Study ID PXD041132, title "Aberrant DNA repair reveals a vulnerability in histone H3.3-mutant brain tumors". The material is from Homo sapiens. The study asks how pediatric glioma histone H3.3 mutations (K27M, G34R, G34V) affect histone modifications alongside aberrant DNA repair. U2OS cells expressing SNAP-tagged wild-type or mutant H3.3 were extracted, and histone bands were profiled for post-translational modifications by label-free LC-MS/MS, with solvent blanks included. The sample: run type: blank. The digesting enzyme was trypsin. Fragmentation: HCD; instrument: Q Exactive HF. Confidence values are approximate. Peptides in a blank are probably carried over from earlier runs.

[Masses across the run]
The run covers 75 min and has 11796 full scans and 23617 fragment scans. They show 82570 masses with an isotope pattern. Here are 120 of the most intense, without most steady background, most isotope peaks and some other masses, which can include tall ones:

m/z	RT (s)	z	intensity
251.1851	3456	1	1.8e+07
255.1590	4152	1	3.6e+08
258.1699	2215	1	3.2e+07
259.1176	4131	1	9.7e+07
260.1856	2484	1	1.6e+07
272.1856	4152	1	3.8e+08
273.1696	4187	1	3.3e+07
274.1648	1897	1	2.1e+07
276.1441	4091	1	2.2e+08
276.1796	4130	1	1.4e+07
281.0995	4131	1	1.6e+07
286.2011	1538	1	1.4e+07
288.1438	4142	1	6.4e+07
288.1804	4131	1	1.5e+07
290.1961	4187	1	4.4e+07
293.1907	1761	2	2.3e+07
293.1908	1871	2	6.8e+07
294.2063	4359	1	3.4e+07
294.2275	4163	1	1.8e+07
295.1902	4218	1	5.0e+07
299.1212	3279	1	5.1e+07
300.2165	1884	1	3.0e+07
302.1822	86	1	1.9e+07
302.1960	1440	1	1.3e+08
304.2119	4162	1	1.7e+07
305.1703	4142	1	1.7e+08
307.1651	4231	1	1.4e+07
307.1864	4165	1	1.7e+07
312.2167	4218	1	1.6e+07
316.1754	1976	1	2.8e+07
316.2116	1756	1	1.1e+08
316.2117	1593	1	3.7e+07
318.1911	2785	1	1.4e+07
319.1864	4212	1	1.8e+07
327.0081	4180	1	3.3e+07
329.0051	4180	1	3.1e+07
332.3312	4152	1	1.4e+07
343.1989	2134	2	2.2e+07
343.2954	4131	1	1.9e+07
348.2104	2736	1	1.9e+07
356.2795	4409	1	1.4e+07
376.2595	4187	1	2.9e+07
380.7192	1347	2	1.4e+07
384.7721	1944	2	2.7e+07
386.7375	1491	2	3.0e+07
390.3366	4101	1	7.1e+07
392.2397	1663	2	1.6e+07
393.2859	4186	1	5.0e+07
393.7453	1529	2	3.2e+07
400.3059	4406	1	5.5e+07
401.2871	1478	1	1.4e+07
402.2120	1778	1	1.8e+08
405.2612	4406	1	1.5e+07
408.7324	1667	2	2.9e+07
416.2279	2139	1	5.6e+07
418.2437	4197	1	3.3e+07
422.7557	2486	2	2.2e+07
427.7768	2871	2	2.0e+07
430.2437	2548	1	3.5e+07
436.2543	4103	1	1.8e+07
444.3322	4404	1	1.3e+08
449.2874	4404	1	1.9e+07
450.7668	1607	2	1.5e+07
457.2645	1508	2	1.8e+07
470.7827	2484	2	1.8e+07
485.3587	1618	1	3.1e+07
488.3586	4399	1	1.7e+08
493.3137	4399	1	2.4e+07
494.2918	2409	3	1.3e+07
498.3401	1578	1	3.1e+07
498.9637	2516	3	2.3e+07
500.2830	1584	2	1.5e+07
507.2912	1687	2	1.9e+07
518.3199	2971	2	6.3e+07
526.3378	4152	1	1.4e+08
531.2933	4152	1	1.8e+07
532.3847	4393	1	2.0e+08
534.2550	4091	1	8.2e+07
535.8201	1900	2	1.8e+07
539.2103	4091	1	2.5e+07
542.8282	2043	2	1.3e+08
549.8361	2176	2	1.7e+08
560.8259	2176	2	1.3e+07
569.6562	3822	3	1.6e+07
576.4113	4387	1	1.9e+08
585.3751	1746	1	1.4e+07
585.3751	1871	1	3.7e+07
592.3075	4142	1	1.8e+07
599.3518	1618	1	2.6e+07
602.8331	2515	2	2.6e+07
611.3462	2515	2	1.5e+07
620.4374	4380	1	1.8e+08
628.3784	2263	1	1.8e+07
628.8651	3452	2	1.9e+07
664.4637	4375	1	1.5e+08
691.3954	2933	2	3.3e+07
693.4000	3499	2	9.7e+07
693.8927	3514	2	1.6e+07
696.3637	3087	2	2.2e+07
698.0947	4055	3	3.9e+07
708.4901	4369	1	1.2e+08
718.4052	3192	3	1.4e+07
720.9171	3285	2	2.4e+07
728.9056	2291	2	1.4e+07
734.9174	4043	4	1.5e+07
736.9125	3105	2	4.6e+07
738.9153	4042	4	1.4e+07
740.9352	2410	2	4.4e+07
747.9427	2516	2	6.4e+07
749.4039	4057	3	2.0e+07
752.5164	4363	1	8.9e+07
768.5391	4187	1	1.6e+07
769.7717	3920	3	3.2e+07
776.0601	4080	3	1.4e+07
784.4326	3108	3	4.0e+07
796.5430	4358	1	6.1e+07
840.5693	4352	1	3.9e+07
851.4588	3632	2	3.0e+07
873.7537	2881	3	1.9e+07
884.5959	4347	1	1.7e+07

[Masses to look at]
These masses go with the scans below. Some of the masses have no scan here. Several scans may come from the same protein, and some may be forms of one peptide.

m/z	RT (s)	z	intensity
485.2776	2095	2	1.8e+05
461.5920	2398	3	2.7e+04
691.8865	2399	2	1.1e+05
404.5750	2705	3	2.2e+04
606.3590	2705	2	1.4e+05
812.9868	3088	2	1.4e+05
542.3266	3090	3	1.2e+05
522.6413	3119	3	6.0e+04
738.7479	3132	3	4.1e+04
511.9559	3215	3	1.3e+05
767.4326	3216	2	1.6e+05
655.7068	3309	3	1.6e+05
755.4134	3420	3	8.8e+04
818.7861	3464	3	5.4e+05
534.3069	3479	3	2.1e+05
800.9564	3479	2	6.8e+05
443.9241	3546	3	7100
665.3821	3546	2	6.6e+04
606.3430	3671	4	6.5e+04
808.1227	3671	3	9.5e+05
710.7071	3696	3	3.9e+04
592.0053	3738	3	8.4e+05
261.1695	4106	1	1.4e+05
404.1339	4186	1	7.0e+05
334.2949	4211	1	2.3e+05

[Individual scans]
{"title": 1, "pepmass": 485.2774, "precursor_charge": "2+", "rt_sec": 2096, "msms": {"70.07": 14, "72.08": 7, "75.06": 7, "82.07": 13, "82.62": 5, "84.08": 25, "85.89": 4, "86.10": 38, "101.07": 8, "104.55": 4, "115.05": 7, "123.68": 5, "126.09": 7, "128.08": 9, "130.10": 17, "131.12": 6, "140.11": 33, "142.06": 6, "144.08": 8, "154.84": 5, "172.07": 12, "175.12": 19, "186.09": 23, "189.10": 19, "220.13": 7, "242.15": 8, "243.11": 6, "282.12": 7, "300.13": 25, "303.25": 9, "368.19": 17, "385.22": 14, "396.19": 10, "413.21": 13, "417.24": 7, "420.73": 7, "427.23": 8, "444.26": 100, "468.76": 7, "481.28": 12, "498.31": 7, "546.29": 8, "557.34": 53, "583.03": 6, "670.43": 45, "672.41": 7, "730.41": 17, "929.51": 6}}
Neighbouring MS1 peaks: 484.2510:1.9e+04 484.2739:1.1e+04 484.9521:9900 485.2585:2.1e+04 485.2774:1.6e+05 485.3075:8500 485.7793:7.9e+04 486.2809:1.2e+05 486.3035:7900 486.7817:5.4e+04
Peak annotations: imm. P at 70.07, imm. L/I at 86.10, imm. Q at 101.07, b2 at 115.05, a3 at 144.08, b3 at 172.07, y1 at 175.12, internal-GQ at 186.09, internal-QI at 242.15, internal-GGQ at 243.11, b4-H2O at 282.12, b4 at 300.13, a5 at 385.22, b5-NH3 at 396.19, b5 at 413.21, y4-NH3 at 427.23, y4 at 444.26, y5 at 557.34, y6 at 670.43
Best match: GGGQIIPTAR (very strong)
Source protein: Elongation factor 2 (EEF2, P13639) (or a close relative)

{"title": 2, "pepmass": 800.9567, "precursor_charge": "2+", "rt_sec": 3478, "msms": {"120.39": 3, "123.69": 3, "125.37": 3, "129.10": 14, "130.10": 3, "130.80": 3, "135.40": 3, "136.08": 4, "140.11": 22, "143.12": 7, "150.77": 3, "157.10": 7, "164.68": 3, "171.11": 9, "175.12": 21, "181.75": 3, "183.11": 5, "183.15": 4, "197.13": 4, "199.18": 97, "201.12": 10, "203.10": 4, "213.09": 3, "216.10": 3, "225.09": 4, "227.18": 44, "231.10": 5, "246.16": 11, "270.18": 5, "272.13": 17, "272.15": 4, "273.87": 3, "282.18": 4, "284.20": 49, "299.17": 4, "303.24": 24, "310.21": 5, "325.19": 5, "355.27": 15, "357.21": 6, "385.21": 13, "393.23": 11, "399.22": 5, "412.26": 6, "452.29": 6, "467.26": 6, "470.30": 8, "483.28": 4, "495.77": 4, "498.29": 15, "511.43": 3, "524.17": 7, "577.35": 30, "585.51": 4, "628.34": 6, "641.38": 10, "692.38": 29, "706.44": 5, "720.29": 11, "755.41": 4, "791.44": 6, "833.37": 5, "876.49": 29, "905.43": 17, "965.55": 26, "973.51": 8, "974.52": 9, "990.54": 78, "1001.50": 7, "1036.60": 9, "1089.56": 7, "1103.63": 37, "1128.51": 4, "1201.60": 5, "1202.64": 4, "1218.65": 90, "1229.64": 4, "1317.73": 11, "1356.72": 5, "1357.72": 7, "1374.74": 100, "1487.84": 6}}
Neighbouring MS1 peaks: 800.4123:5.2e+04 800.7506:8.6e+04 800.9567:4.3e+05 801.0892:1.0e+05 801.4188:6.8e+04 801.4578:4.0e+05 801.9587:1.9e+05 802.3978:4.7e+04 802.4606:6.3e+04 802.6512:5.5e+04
Peak annotations: internal-GV-CO at 129.10, internal-IG-CO at 143.12, internal-GV at 157.10, internal-IG at 171.11, y1 at 175.12, a2 at 199.18, b2 at 227.18, y2 at 246.16, internal-IGV at 270.18, internal-GVD at 272.13, b3 at 284.20, internal-NK(+56.03) at 299.17, internal-IGVD at 385.21, y3 at 393.23, internal-INK(+56.03) at 412.26, a5 at 470.30, y7 2+ at 495.77, b5 at 498.29, y4 at 577.35, y6 at 876.49, y7-NH3 at 973.51, y7-NH3 isotope at 974.52, y7 at 990.54, y8 at 1103.63, y9 at 1218.65, y10 at 1317.73, y11-H2O at 1356.72, y11-NH3 at 1357.72, y11 at 1374.74, y12 at 1487.84
Best match: IIGVDINK(+56.03)DK(+56.03)FAR (strong)
Source protein: Alcohol dehydrogenase class-3 (ADH5, P11766)

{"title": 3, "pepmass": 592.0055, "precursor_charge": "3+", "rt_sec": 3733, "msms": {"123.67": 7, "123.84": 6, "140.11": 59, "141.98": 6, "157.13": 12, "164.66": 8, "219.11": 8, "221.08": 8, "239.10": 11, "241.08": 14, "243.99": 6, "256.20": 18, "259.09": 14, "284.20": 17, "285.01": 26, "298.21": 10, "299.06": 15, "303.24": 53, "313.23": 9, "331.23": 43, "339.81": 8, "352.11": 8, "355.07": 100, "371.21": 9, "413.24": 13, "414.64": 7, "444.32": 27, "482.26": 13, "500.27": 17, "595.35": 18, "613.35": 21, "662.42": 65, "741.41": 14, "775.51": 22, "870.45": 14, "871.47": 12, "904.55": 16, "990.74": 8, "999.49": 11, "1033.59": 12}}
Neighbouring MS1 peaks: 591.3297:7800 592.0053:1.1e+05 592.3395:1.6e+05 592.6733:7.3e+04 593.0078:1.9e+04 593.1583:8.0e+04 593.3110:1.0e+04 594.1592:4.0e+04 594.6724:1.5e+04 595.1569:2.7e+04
Peak annotations: a1 at 157.13, internal-AF at 219.11, internal-EE-H2O at 241.08, a2 at 256.20, internal-EE at 259.09, b2 at 284.20, internal-LK(+56.03) at 298.21, y2-H2O at 313.23, y2 at 331.23, b6 2+ at 371.21, b3 at 413.24, y3 at 444.32, b4-H2O at 482.26, b4 at 500.27, b5-H2O at 595.35, b5 at 613.35, y5 at 662.42, b6 at 741.41, y6 at 775.51, b7 at 870.45, y7 at 904.55, b8 at 999.49, y8 at 1033.59
Best match: (+56.03)-KVESLQEEIAFLK(+56.03)K (moderate) or K(+56.03)VESLQEEIAFLK(+56.03)K (very weak)
Localization is not certain.
Source protein: Vimentin (VIM, P08670)

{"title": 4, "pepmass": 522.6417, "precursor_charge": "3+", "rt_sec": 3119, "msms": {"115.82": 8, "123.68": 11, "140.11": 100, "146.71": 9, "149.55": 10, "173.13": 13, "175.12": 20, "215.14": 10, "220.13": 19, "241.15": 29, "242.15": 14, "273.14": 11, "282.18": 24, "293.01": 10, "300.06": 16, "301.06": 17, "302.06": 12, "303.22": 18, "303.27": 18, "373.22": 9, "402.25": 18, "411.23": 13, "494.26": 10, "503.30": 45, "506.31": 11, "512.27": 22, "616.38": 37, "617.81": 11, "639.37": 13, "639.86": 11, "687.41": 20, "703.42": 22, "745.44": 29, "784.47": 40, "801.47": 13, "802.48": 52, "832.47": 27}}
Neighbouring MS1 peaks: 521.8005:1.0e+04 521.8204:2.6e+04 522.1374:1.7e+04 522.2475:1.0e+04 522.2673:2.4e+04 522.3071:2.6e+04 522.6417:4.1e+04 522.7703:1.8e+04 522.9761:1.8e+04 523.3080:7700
Peak annotations: y1 at 175.12, internal-PAL at 282.18, y3 at 402.25, internal-PK(+56.03)E at 411.23, y4 at 503.30, internal-PK(+56.03)ET at 512.27, y5 at 616.38, y11-H2O 2+ at 639.37, y11-NH3 2+ at 639.86, y6 at 687.41, y7 at 784.47
Best match: VGIPK(+56.03)ETPALTINR at M+1 (weak)
Source protein: 3-ketoacyl-CoA thiolase, mitochondrial (ACAA2, P42765), if the peptide is right

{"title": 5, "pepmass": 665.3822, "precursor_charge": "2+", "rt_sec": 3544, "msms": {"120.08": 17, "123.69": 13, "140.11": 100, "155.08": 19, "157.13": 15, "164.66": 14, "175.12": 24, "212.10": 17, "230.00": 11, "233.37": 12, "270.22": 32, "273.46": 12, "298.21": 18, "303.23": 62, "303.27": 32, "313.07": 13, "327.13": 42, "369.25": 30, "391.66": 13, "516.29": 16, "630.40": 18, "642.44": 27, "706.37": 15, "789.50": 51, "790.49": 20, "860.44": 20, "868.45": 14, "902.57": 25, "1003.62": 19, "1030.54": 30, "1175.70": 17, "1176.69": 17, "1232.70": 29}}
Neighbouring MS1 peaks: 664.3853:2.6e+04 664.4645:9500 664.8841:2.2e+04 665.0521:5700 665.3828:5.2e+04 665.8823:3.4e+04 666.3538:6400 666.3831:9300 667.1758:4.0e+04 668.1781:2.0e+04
Peak annotations: imm. F at 120.08, b2 at 155.08, y1 at 175.12, b3 at 212.10, b4 at 327.13, y6 at 789.50, y11 at 1232.70
Best match: PGGDTIFGK(+56.03)IIR (strong)
Source protein: Adenosine 5'-monophosphoramidase HINT1 (HINT1, P49773)

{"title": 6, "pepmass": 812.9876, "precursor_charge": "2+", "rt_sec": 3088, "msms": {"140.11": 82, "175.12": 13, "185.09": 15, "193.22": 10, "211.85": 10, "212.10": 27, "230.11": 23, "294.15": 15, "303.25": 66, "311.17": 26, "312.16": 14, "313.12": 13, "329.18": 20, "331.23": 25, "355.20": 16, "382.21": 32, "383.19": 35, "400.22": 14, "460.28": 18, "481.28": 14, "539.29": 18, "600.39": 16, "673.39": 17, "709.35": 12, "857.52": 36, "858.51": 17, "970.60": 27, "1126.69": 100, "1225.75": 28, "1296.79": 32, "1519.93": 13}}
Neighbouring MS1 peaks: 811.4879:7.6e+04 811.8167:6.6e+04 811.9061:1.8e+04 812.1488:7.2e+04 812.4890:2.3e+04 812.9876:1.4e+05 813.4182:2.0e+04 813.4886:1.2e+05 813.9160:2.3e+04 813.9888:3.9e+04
Peak annotations: b2-H2O at 212.10, b2 at 230.11, b3-H2O at 311.17, b3-NH3 at 312.16, b3 at 329.18, y2 at 331.23, b4-H2O at 382.21, b4-NH3 at 383.19, b4 at 400.22, y3 at 460.28, b5-H2O at 481.28, b6-NH3 at 539.29, y5 at 673.39, y6 at 857.52, y7 at 970.60, y9 at 1126.69, y10 at 1225.75, y11 at 1296.79
Best match: QTVAVGVIK(+56.03)NVEK(+56.03)K (strong)
Source protein: Elongation factor 1-alpha 2 (EEF1A2, Q05639)

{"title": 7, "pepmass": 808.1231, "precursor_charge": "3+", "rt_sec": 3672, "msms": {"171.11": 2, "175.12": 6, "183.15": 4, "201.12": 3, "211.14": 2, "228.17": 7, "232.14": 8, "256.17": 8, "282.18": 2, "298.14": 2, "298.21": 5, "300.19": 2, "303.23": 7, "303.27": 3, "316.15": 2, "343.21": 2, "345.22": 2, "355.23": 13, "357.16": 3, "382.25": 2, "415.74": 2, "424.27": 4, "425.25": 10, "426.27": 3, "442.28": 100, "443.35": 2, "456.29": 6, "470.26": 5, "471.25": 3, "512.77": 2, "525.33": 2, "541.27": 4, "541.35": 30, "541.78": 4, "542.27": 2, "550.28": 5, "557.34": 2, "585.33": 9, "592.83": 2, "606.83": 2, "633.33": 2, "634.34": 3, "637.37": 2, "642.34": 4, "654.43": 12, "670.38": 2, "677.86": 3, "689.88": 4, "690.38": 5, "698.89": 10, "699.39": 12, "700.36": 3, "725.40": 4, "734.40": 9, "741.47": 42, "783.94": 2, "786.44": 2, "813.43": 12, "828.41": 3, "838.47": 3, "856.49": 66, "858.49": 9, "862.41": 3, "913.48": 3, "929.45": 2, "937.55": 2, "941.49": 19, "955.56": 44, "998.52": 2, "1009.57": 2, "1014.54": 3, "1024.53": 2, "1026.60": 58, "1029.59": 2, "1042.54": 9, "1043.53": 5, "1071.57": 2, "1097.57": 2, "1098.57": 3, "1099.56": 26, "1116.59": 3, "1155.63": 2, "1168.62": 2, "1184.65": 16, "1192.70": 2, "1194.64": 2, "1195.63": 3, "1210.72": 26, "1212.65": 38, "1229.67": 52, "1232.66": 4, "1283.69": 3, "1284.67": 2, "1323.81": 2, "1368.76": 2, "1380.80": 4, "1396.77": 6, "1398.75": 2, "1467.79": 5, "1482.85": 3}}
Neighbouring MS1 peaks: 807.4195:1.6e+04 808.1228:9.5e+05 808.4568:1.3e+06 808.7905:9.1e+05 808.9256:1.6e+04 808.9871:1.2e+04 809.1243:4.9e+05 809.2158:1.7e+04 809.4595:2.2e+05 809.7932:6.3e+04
Peak annotations: internal-GI at 171.11, y1 at 175.12, internal-PI-CO at 183.15, b2 at 201.12, internal-PI at 211.14, internal-K(+56.03)A-CO at 228.17, y2 at 232.14, internal-K(+56.03)A at 256.17, b3-H2O at 282.18, internal-DSL-H2O at 298.14, internal-IK(+56.03) at 298.21, b3 at 300.19, internal-DSL at 316.15, y3 at 345.22, internal-GIK(+56.03) at 355.23, internal-PMQ at 357.16, y4-H2O at 424.27, y4-NH3 at 425.25, y4 at 442.28, b4 at 456.29, internal-K(+56.03)AVD at 470.26, b8 2+ at 471.25, b9-H2O 2+ at 512.77, b10-H2O 2+ at 541.27, y5 at 541.35, b10-NH3 2+ at 541.78, b10 2+ at 550.28, a5 at 557.34, b5 at 585.33, b11 2+ at 606.83, y6 at 654.43, b12-H2O 2+ at 689.88, b12-NH3 2+ at 690.38, b12 2+ at 698.89, b12 2+ isotope at 699.39, b13-H2O 2+ at 725.40, b13 2+ at 734.40, y7 at 741.47, b14 2+ at 783.94, b7 at 813.43, y8-H2O at 838.47, y8 at 856.49, y9-H2O at 937.55, b8 at 941.49, y9 at 955.56, y10-NH3 at 1009.57, a9 at 1014.54, b9-H2O at 1024.53, y10 at 1026.60, b9 at 1042.54, a10 at 1071.57, b10 at 1099.56, a11 at 1184.65, y11-H2O at 1192.70, b11-H2O at 1194.64, b11-NH3 at 1195.63, y11 at 1210.72, b11 at 1212.65, y12 at 1323.81, a12 at 1368.76, b12 at 1396.77, b13 at 1467.79
Best match: ISVREPMQTGIK(+56.03)AVDSLVPIGR (strong)
Source protein: ATP synthase F(1) complex subunit alpha, mitochondrial (ATP5F1A, P25705)

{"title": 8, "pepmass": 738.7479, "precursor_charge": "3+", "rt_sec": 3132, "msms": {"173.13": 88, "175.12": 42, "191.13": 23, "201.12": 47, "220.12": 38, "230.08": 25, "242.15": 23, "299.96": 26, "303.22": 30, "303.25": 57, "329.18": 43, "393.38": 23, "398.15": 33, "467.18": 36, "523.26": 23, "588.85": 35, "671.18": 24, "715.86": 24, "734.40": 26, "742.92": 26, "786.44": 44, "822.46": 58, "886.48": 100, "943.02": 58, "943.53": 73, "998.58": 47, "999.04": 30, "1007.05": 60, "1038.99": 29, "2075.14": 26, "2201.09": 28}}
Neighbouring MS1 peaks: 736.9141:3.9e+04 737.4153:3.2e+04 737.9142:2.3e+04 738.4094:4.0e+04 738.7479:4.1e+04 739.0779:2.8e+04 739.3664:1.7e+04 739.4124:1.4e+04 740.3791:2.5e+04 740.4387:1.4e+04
Peak annotations: a2 at 173.13, y1 at 175.12, b2 at 201.12, internal-QI at 242.15, b3 at 329.18, y12 2+ at 742.92, y13 2+ at 786.44, y15 2+ at 886.48, y16 2+ at 943.02, y16 2+ isotope at 943.53, y17 2+ at 1007.05
Best match: TVQIEASTVEIEERGVK(+56.03)LR at M+1 (weak)
Source protein: Septin-2 (SEPTIN2, Q15019), if the peptide is right

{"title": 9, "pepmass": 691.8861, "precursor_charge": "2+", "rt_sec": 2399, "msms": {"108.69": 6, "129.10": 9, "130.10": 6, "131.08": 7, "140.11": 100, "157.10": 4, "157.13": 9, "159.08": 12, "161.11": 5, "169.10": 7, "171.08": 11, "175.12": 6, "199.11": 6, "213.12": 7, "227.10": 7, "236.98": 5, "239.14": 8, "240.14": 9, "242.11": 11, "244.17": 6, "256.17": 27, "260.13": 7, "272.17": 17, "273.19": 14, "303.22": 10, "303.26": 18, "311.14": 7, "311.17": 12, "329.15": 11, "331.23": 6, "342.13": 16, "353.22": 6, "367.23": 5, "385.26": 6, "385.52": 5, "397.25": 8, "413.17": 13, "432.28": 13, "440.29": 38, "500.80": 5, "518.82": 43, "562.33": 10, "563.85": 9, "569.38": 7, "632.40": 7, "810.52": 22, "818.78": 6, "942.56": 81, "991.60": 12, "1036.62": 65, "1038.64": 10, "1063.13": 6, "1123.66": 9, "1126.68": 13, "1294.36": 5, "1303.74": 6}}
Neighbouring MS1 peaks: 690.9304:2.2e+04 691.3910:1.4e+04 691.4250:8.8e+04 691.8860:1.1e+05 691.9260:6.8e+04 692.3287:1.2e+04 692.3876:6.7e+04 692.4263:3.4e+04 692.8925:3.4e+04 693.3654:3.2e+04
Peak annotations: a2 at 131.08, b2 at 159.08, y1 at 175.12, b3-H2O at 242.11, b3 at 260.13, y2 at 272.17, b4-H2O at 329.15, y3 at 385.26, y6-NH3 2+ at 397.25, y8 2+ at 518.82, y9 2+ at 562.33, y4 at 569.38, y6 at 810.52, y8 at 1036.62, y9 at 1123.66
Best match: SATSPEGK(+56.03)K(+56.03)LPR (strong)
Source protein: Elongation factor 2 (EEF2, P13639)

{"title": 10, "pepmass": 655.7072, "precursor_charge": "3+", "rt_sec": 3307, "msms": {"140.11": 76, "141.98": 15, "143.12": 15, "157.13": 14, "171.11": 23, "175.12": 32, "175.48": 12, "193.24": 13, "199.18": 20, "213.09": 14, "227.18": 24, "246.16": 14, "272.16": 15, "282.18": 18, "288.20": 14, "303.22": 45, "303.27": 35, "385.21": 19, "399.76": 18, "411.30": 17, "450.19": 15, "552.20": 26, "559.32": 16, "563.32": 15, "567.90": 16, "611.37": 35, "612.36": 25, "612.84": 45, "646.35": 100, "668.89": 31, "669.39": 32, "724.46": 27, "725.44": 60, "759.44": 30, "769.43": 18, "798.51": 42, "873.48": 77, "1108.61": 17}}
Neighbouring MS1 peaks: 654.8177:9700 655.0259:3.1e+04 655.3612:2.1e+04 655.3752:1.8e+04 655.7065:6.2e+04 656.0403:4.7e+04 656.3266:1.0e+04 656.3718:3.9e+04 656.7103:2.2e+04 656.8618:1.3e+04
Peak annotations: y1 at 175.12, a2 at 199.18, b2 at 227.18, y2 at 246.16, internal-ALP at 282.18, b3 at 411.30, y4 at 559.32, b5 at 611.37, y5 at 646.35, b6 at 724.46, y6 at 759.44, y7 at 873.48
Best match: IIK(+56.03)EALPDGVNISK(+56.03)EAR (strong)
Source protein: DNA polymerase epsilon subunit 3 (POLE3, Q9NRF9)

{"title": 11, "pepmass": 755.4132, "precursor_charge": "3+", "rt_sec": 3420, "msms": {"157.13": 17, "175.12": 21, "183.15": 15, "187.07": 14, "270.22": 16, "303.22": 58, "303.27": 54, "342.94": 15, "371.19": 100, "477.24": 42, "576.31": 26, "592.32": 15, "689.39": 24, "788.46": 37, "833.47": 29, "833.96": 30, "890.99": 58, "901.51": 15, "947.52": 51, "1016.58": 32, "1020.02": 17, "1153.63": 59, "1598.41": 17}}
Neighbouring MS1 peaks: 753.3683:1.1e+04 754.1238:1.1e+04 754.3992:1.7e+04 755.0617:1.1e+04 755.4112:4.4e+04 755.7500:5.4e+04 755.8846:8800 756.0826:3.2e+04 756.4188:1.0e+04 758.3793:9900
Peak annotations: y1 at 175.12, b2 at 187.07, b3 at 371.19, y5 at 477.24, y6 at 576.31, y7 at 689.39, y8 at 788.46, y15 2+ at 833.47, y16 2+ at 890.99, y17 2+ at 947.52, y10 at 1016.58, y11 at 1153.63
Best match: DAK(+56.03)LDK(+56.03)SQIHDIVLVGGSTR (strong)
Source protein: Heat shock cognate 71 kDa protein (HSPA8, P11142)

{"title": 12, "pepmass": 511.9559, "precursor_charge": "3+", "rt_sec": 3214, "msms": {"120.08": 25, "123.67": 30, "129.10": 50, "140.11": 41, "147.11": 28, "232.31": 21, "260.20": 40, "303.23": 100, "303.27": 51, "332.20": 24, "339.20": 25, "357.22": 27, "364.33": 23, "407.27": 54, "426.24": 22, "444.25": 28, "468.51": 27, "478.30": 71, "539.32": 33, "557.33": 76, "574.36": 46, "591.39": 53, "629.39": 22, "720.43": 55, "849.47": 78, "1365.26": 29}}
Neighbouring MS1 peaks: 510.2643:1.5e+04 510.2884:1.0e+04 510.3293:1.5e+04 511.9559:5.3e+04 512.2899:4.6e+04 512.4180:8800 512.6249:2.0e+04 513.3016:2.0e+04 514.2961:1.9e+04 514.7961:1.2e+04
Peak annotations: imm. F at 120.08, y1-H2O at 129.10, y1 at 147.11, y2 at 260.20, internal-IAF at 332.20, b3-H2O at 339.20, b3 at 357.22, y3 at 407.27, b4-H2O at 426.24, b4 at 444.25, y4 at 478.30, b5-H2O at 539.32, b5 at 557.33, y5-NH3 at 574.36, y5 at 591.39, y6 at 720.43, y7 at 849.47
Best match: KVESLQEEIAFLK (very strong)
Source protein: Vimentin (VIM, P08670)

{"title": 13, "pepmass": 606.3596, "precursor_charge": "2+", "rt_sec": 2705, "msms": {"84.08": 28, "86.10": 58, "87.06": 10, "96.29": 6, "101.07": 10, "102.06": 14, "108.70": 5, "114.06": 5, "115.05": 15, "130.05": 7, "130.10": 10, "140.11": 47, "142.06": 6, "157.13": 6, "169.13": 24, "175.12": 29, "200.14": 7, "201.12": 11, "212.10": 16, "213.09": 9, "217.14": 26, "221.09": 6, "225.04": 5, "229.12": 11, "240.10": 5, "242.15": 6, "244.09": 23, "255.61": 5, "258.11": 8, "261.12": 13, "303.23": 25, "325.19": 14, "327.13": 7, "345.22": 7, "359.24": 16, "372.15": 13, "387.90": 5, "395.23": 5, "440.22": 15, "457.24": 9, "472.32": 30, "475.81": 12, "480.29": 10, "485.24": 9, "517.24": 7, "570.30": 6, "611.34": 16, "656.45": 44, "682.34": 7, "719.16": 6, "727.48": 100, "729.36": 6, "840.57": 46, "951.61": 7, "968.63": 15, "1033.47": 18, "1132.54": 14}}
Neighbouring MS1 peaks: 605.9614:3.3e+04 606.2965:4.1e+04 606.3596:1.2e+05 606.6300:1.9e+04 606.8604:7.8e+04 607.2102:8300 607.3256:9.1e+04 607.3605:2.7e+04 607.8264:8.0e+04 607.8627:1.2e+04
Peak annotations: imm. L/I at 86.10, a2 at 87.06, imm. Q at 101.07, imm. E at 102.06, b2 at 115.05, y1 at 175.12, internal-EQ-H2O at 240.10, internal-QL at 242.15, b3 at 244.09, internal-EQ at 258.11, y2 at 359.24, b4 at 372.15, a5 at 457.24, y3 at 472.32, b5 at 485.24, y4 at 656.45, y5 at 727.48, y6 at 840.57, y7-NH3 at 951.61, y7 at 968.63
Best match: GGEQLAK(+56.03)LK(+56.03)R (strong)
Source protein: V-type proton ATPase subunit D (ATP6V1D, Q9Y5K8)

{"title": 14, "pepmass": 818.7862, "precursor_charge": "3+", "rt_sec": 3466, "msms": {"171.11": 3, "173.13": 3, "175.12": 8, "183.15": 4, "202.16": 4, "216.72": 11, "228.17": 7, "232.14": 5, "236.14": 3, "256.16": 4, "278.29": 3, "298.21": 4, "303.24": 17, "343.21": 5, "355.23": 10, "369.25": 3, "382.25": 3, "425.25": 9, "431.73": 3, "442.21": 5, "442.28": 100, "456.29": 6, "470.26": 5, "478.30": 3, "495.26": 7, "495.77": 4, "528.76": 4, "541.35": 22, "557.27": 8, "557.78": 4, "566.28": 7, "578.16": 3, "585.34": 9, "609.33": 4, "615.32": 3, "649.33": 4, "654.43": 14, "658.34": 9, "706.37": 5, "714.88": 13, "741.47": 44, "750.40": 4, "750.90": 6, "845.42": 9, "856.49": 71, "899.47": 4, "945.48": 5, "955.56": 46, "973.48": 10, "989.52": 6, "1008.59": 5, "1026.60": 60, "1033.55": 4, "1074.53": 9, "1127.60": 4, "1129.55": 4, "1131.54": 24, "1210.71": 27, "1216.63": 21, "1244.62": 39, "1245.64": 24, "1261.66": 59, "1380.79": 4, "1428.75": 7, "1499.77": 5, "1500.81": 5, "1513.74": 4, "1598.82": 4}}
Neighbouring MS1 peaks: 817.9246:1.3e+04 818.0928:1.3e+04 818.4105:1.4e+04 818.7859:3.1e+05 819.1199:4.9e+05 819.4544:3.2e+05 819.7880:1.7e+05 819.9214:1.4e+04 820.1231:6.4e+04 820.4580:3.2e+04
Relative to scan 7, this peptide measures about 31.99 Da heavier. Shared peaks include that scan's y2, y4, y5, y6, y7, y8, y9 and y10. Moved by the same mass, divided by the ion's charge: scan 7's b12 to 1428.75, b12 2+ to 714.88, b13 to 1499.77, b13 2+ to 750.40.
Peak annotations: internal-GI at 171.11, a2 at 173.13, y1 at 175.12, y2 at 232.14, internal-SVR at 343.21, y4-NH3 at 425.25, y4 at 442.28, b4 at 456.29, y5 at 541.35, b5 at 585.34, y6 at 654.43, b12-NH3 2+ at 706.37, b12 2+ at 714.88, y7 at 741.47, b13 2+ at 750.40, b13 2+ isotope at 750.90, y8 at 856.49, y9 at 955.56, y10-H2O at 1008.59, y10 at 1026.60, y20 2+ at 1127.60, b12 at 1428.75, b13 at 1499.77
Best match: ISVREPM(+15.99)QTGIK(+72.02)AVDSLVPIGR (moderate)
Source protein: ATP synthase F(1) complex subunit alpha, mitochondrial (ATP5F1A, P25705), if the peptide is right

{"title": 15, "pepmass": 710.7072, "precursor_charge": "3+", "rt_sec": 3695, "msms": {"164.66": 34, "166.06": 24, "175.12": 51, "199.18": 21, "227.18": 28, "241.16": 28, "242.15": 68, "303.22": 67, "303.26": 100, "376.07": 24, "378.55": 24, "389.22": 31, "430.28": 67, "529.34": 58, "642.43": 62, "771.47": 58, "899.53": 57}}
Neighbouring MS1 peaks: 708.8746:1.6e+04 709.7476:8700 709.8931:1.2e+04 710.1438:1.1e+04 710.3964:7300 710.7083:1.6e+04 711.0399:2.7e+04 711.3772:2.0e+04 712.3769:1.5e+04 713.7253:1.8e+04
Peak annotations: y1 at 175.12, b2 at 242.15, b3 at 389.22, y3 at 430.28, y4 at 529.34, y5 at 642.43, y6 at 771.47, y7 at 899.53
Best match: GK(+56.03)FPDATETDLQELVAK(+56.03)R (weak)
Source protein: Vitamin D-binding protein (GC, Q3MHN5, Bos taurus), a common contaminant, if the peptide is right

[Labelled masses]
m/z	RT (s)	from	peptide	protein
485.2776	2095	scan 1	GGGQIIPTAR	EEF2 (or a close relative)
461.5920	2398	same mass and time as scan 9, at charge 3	SATSPEGK(+56.03)K(+56.03)LPR	EEF2
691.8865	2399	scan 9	SATSPEGK(+56.03)K(+56.03)LPR	EEF2
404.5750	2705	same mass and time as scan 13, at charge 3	GGEQLAK(+56.03)LK(+56.03)R	ATP6V1D
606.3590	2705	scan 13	GGEQLAK(+56.03)LK(+56.03)R	ATP6V1D
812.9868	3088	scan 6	QTVAVGVIK(+56.03)NVEK(+56.03)K	EEF1A2
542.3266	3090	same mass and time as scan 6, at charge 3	QTVAVGVIK(+56.03)NVEK(+56.03)K	EEF1A2
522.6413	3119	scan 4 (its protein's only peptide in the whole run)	VGIPK(+56.03)ETPALTINR at M+1 (only a guess)	ACAA2, if the peptide is right (rests on one peptide)
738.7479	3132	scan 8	TVQIEASTVEIEERGVK(+56.03)LR at M+1 (only a guess)	SEPTIN2, if the peptide is right
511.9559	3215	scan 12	KVESLQEEIAFLK	VIM
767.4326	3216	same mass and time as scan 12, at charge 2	KVESLQEEIAFLK	VIM
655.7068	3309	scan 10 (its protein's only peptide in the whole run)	IIK(+56.03)EALPDGVNISK(+56.03)EAR	POLE3 (rests on one peptide)
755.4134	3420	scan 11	DAK(+56.03)LDK(+56.03)SQIHDIVLVGGSTR	HSPA8
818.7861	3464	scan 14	ISVREPM(+15.99)QTGIK(+72.02)AVDSLVPIGR (uncertain)	ATP5F1A, if the peptide is right
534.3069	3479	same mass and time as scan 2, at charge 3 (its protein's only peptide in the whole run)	IIGVDINK(+56.03)DK(+56.03)FAR	ADH5 (rests on one peptide)
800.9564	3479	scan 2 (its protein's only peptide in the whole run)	IIGVDINK(+56.03)DK(+56.03)FAR	ADH5 (rests on one peptide)
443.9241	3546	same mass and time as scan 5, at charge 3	PGGDTIFGK(+56.03)IIR	HINT1
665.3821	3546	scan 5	PGGDTIFGK(+56.03)IIR	HINT1
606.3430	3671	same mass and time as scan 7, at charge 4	ISVREPMQTGIK(+56.03)AVDSLVPIGR	ATP5F1A
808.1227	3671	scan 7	ISVREPMQTGIK(+56.03)AVDSLVPIGR	ATP5F1A
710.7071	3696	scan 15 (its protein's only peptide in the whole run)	GK(+56.03)FPDATETDLQELVAK(+56.03)R (only a guess)	GC of Bos taurus, a contaminant, if the peptide is right (rests on one peptide)
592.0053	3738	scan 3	(+56.03)-KVESLQEEIAFLK(+56.03)K (site uncertain)	VIM
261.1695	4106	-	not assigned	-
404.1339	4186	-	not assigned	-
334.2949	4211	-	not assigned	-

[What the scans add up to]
- Scans 1 and 9: 2 peptides of Elongation factor 2 (EEF2, P13639). These scans cover residues 276-287 and 717-726 of its 858 residues. 1 of the peptides could also come from a close relative.
- Scans 3 and 12: 2 peptides of Vimentin (VIM, P08670). These scans cover residues 223-236 of its 466 residues.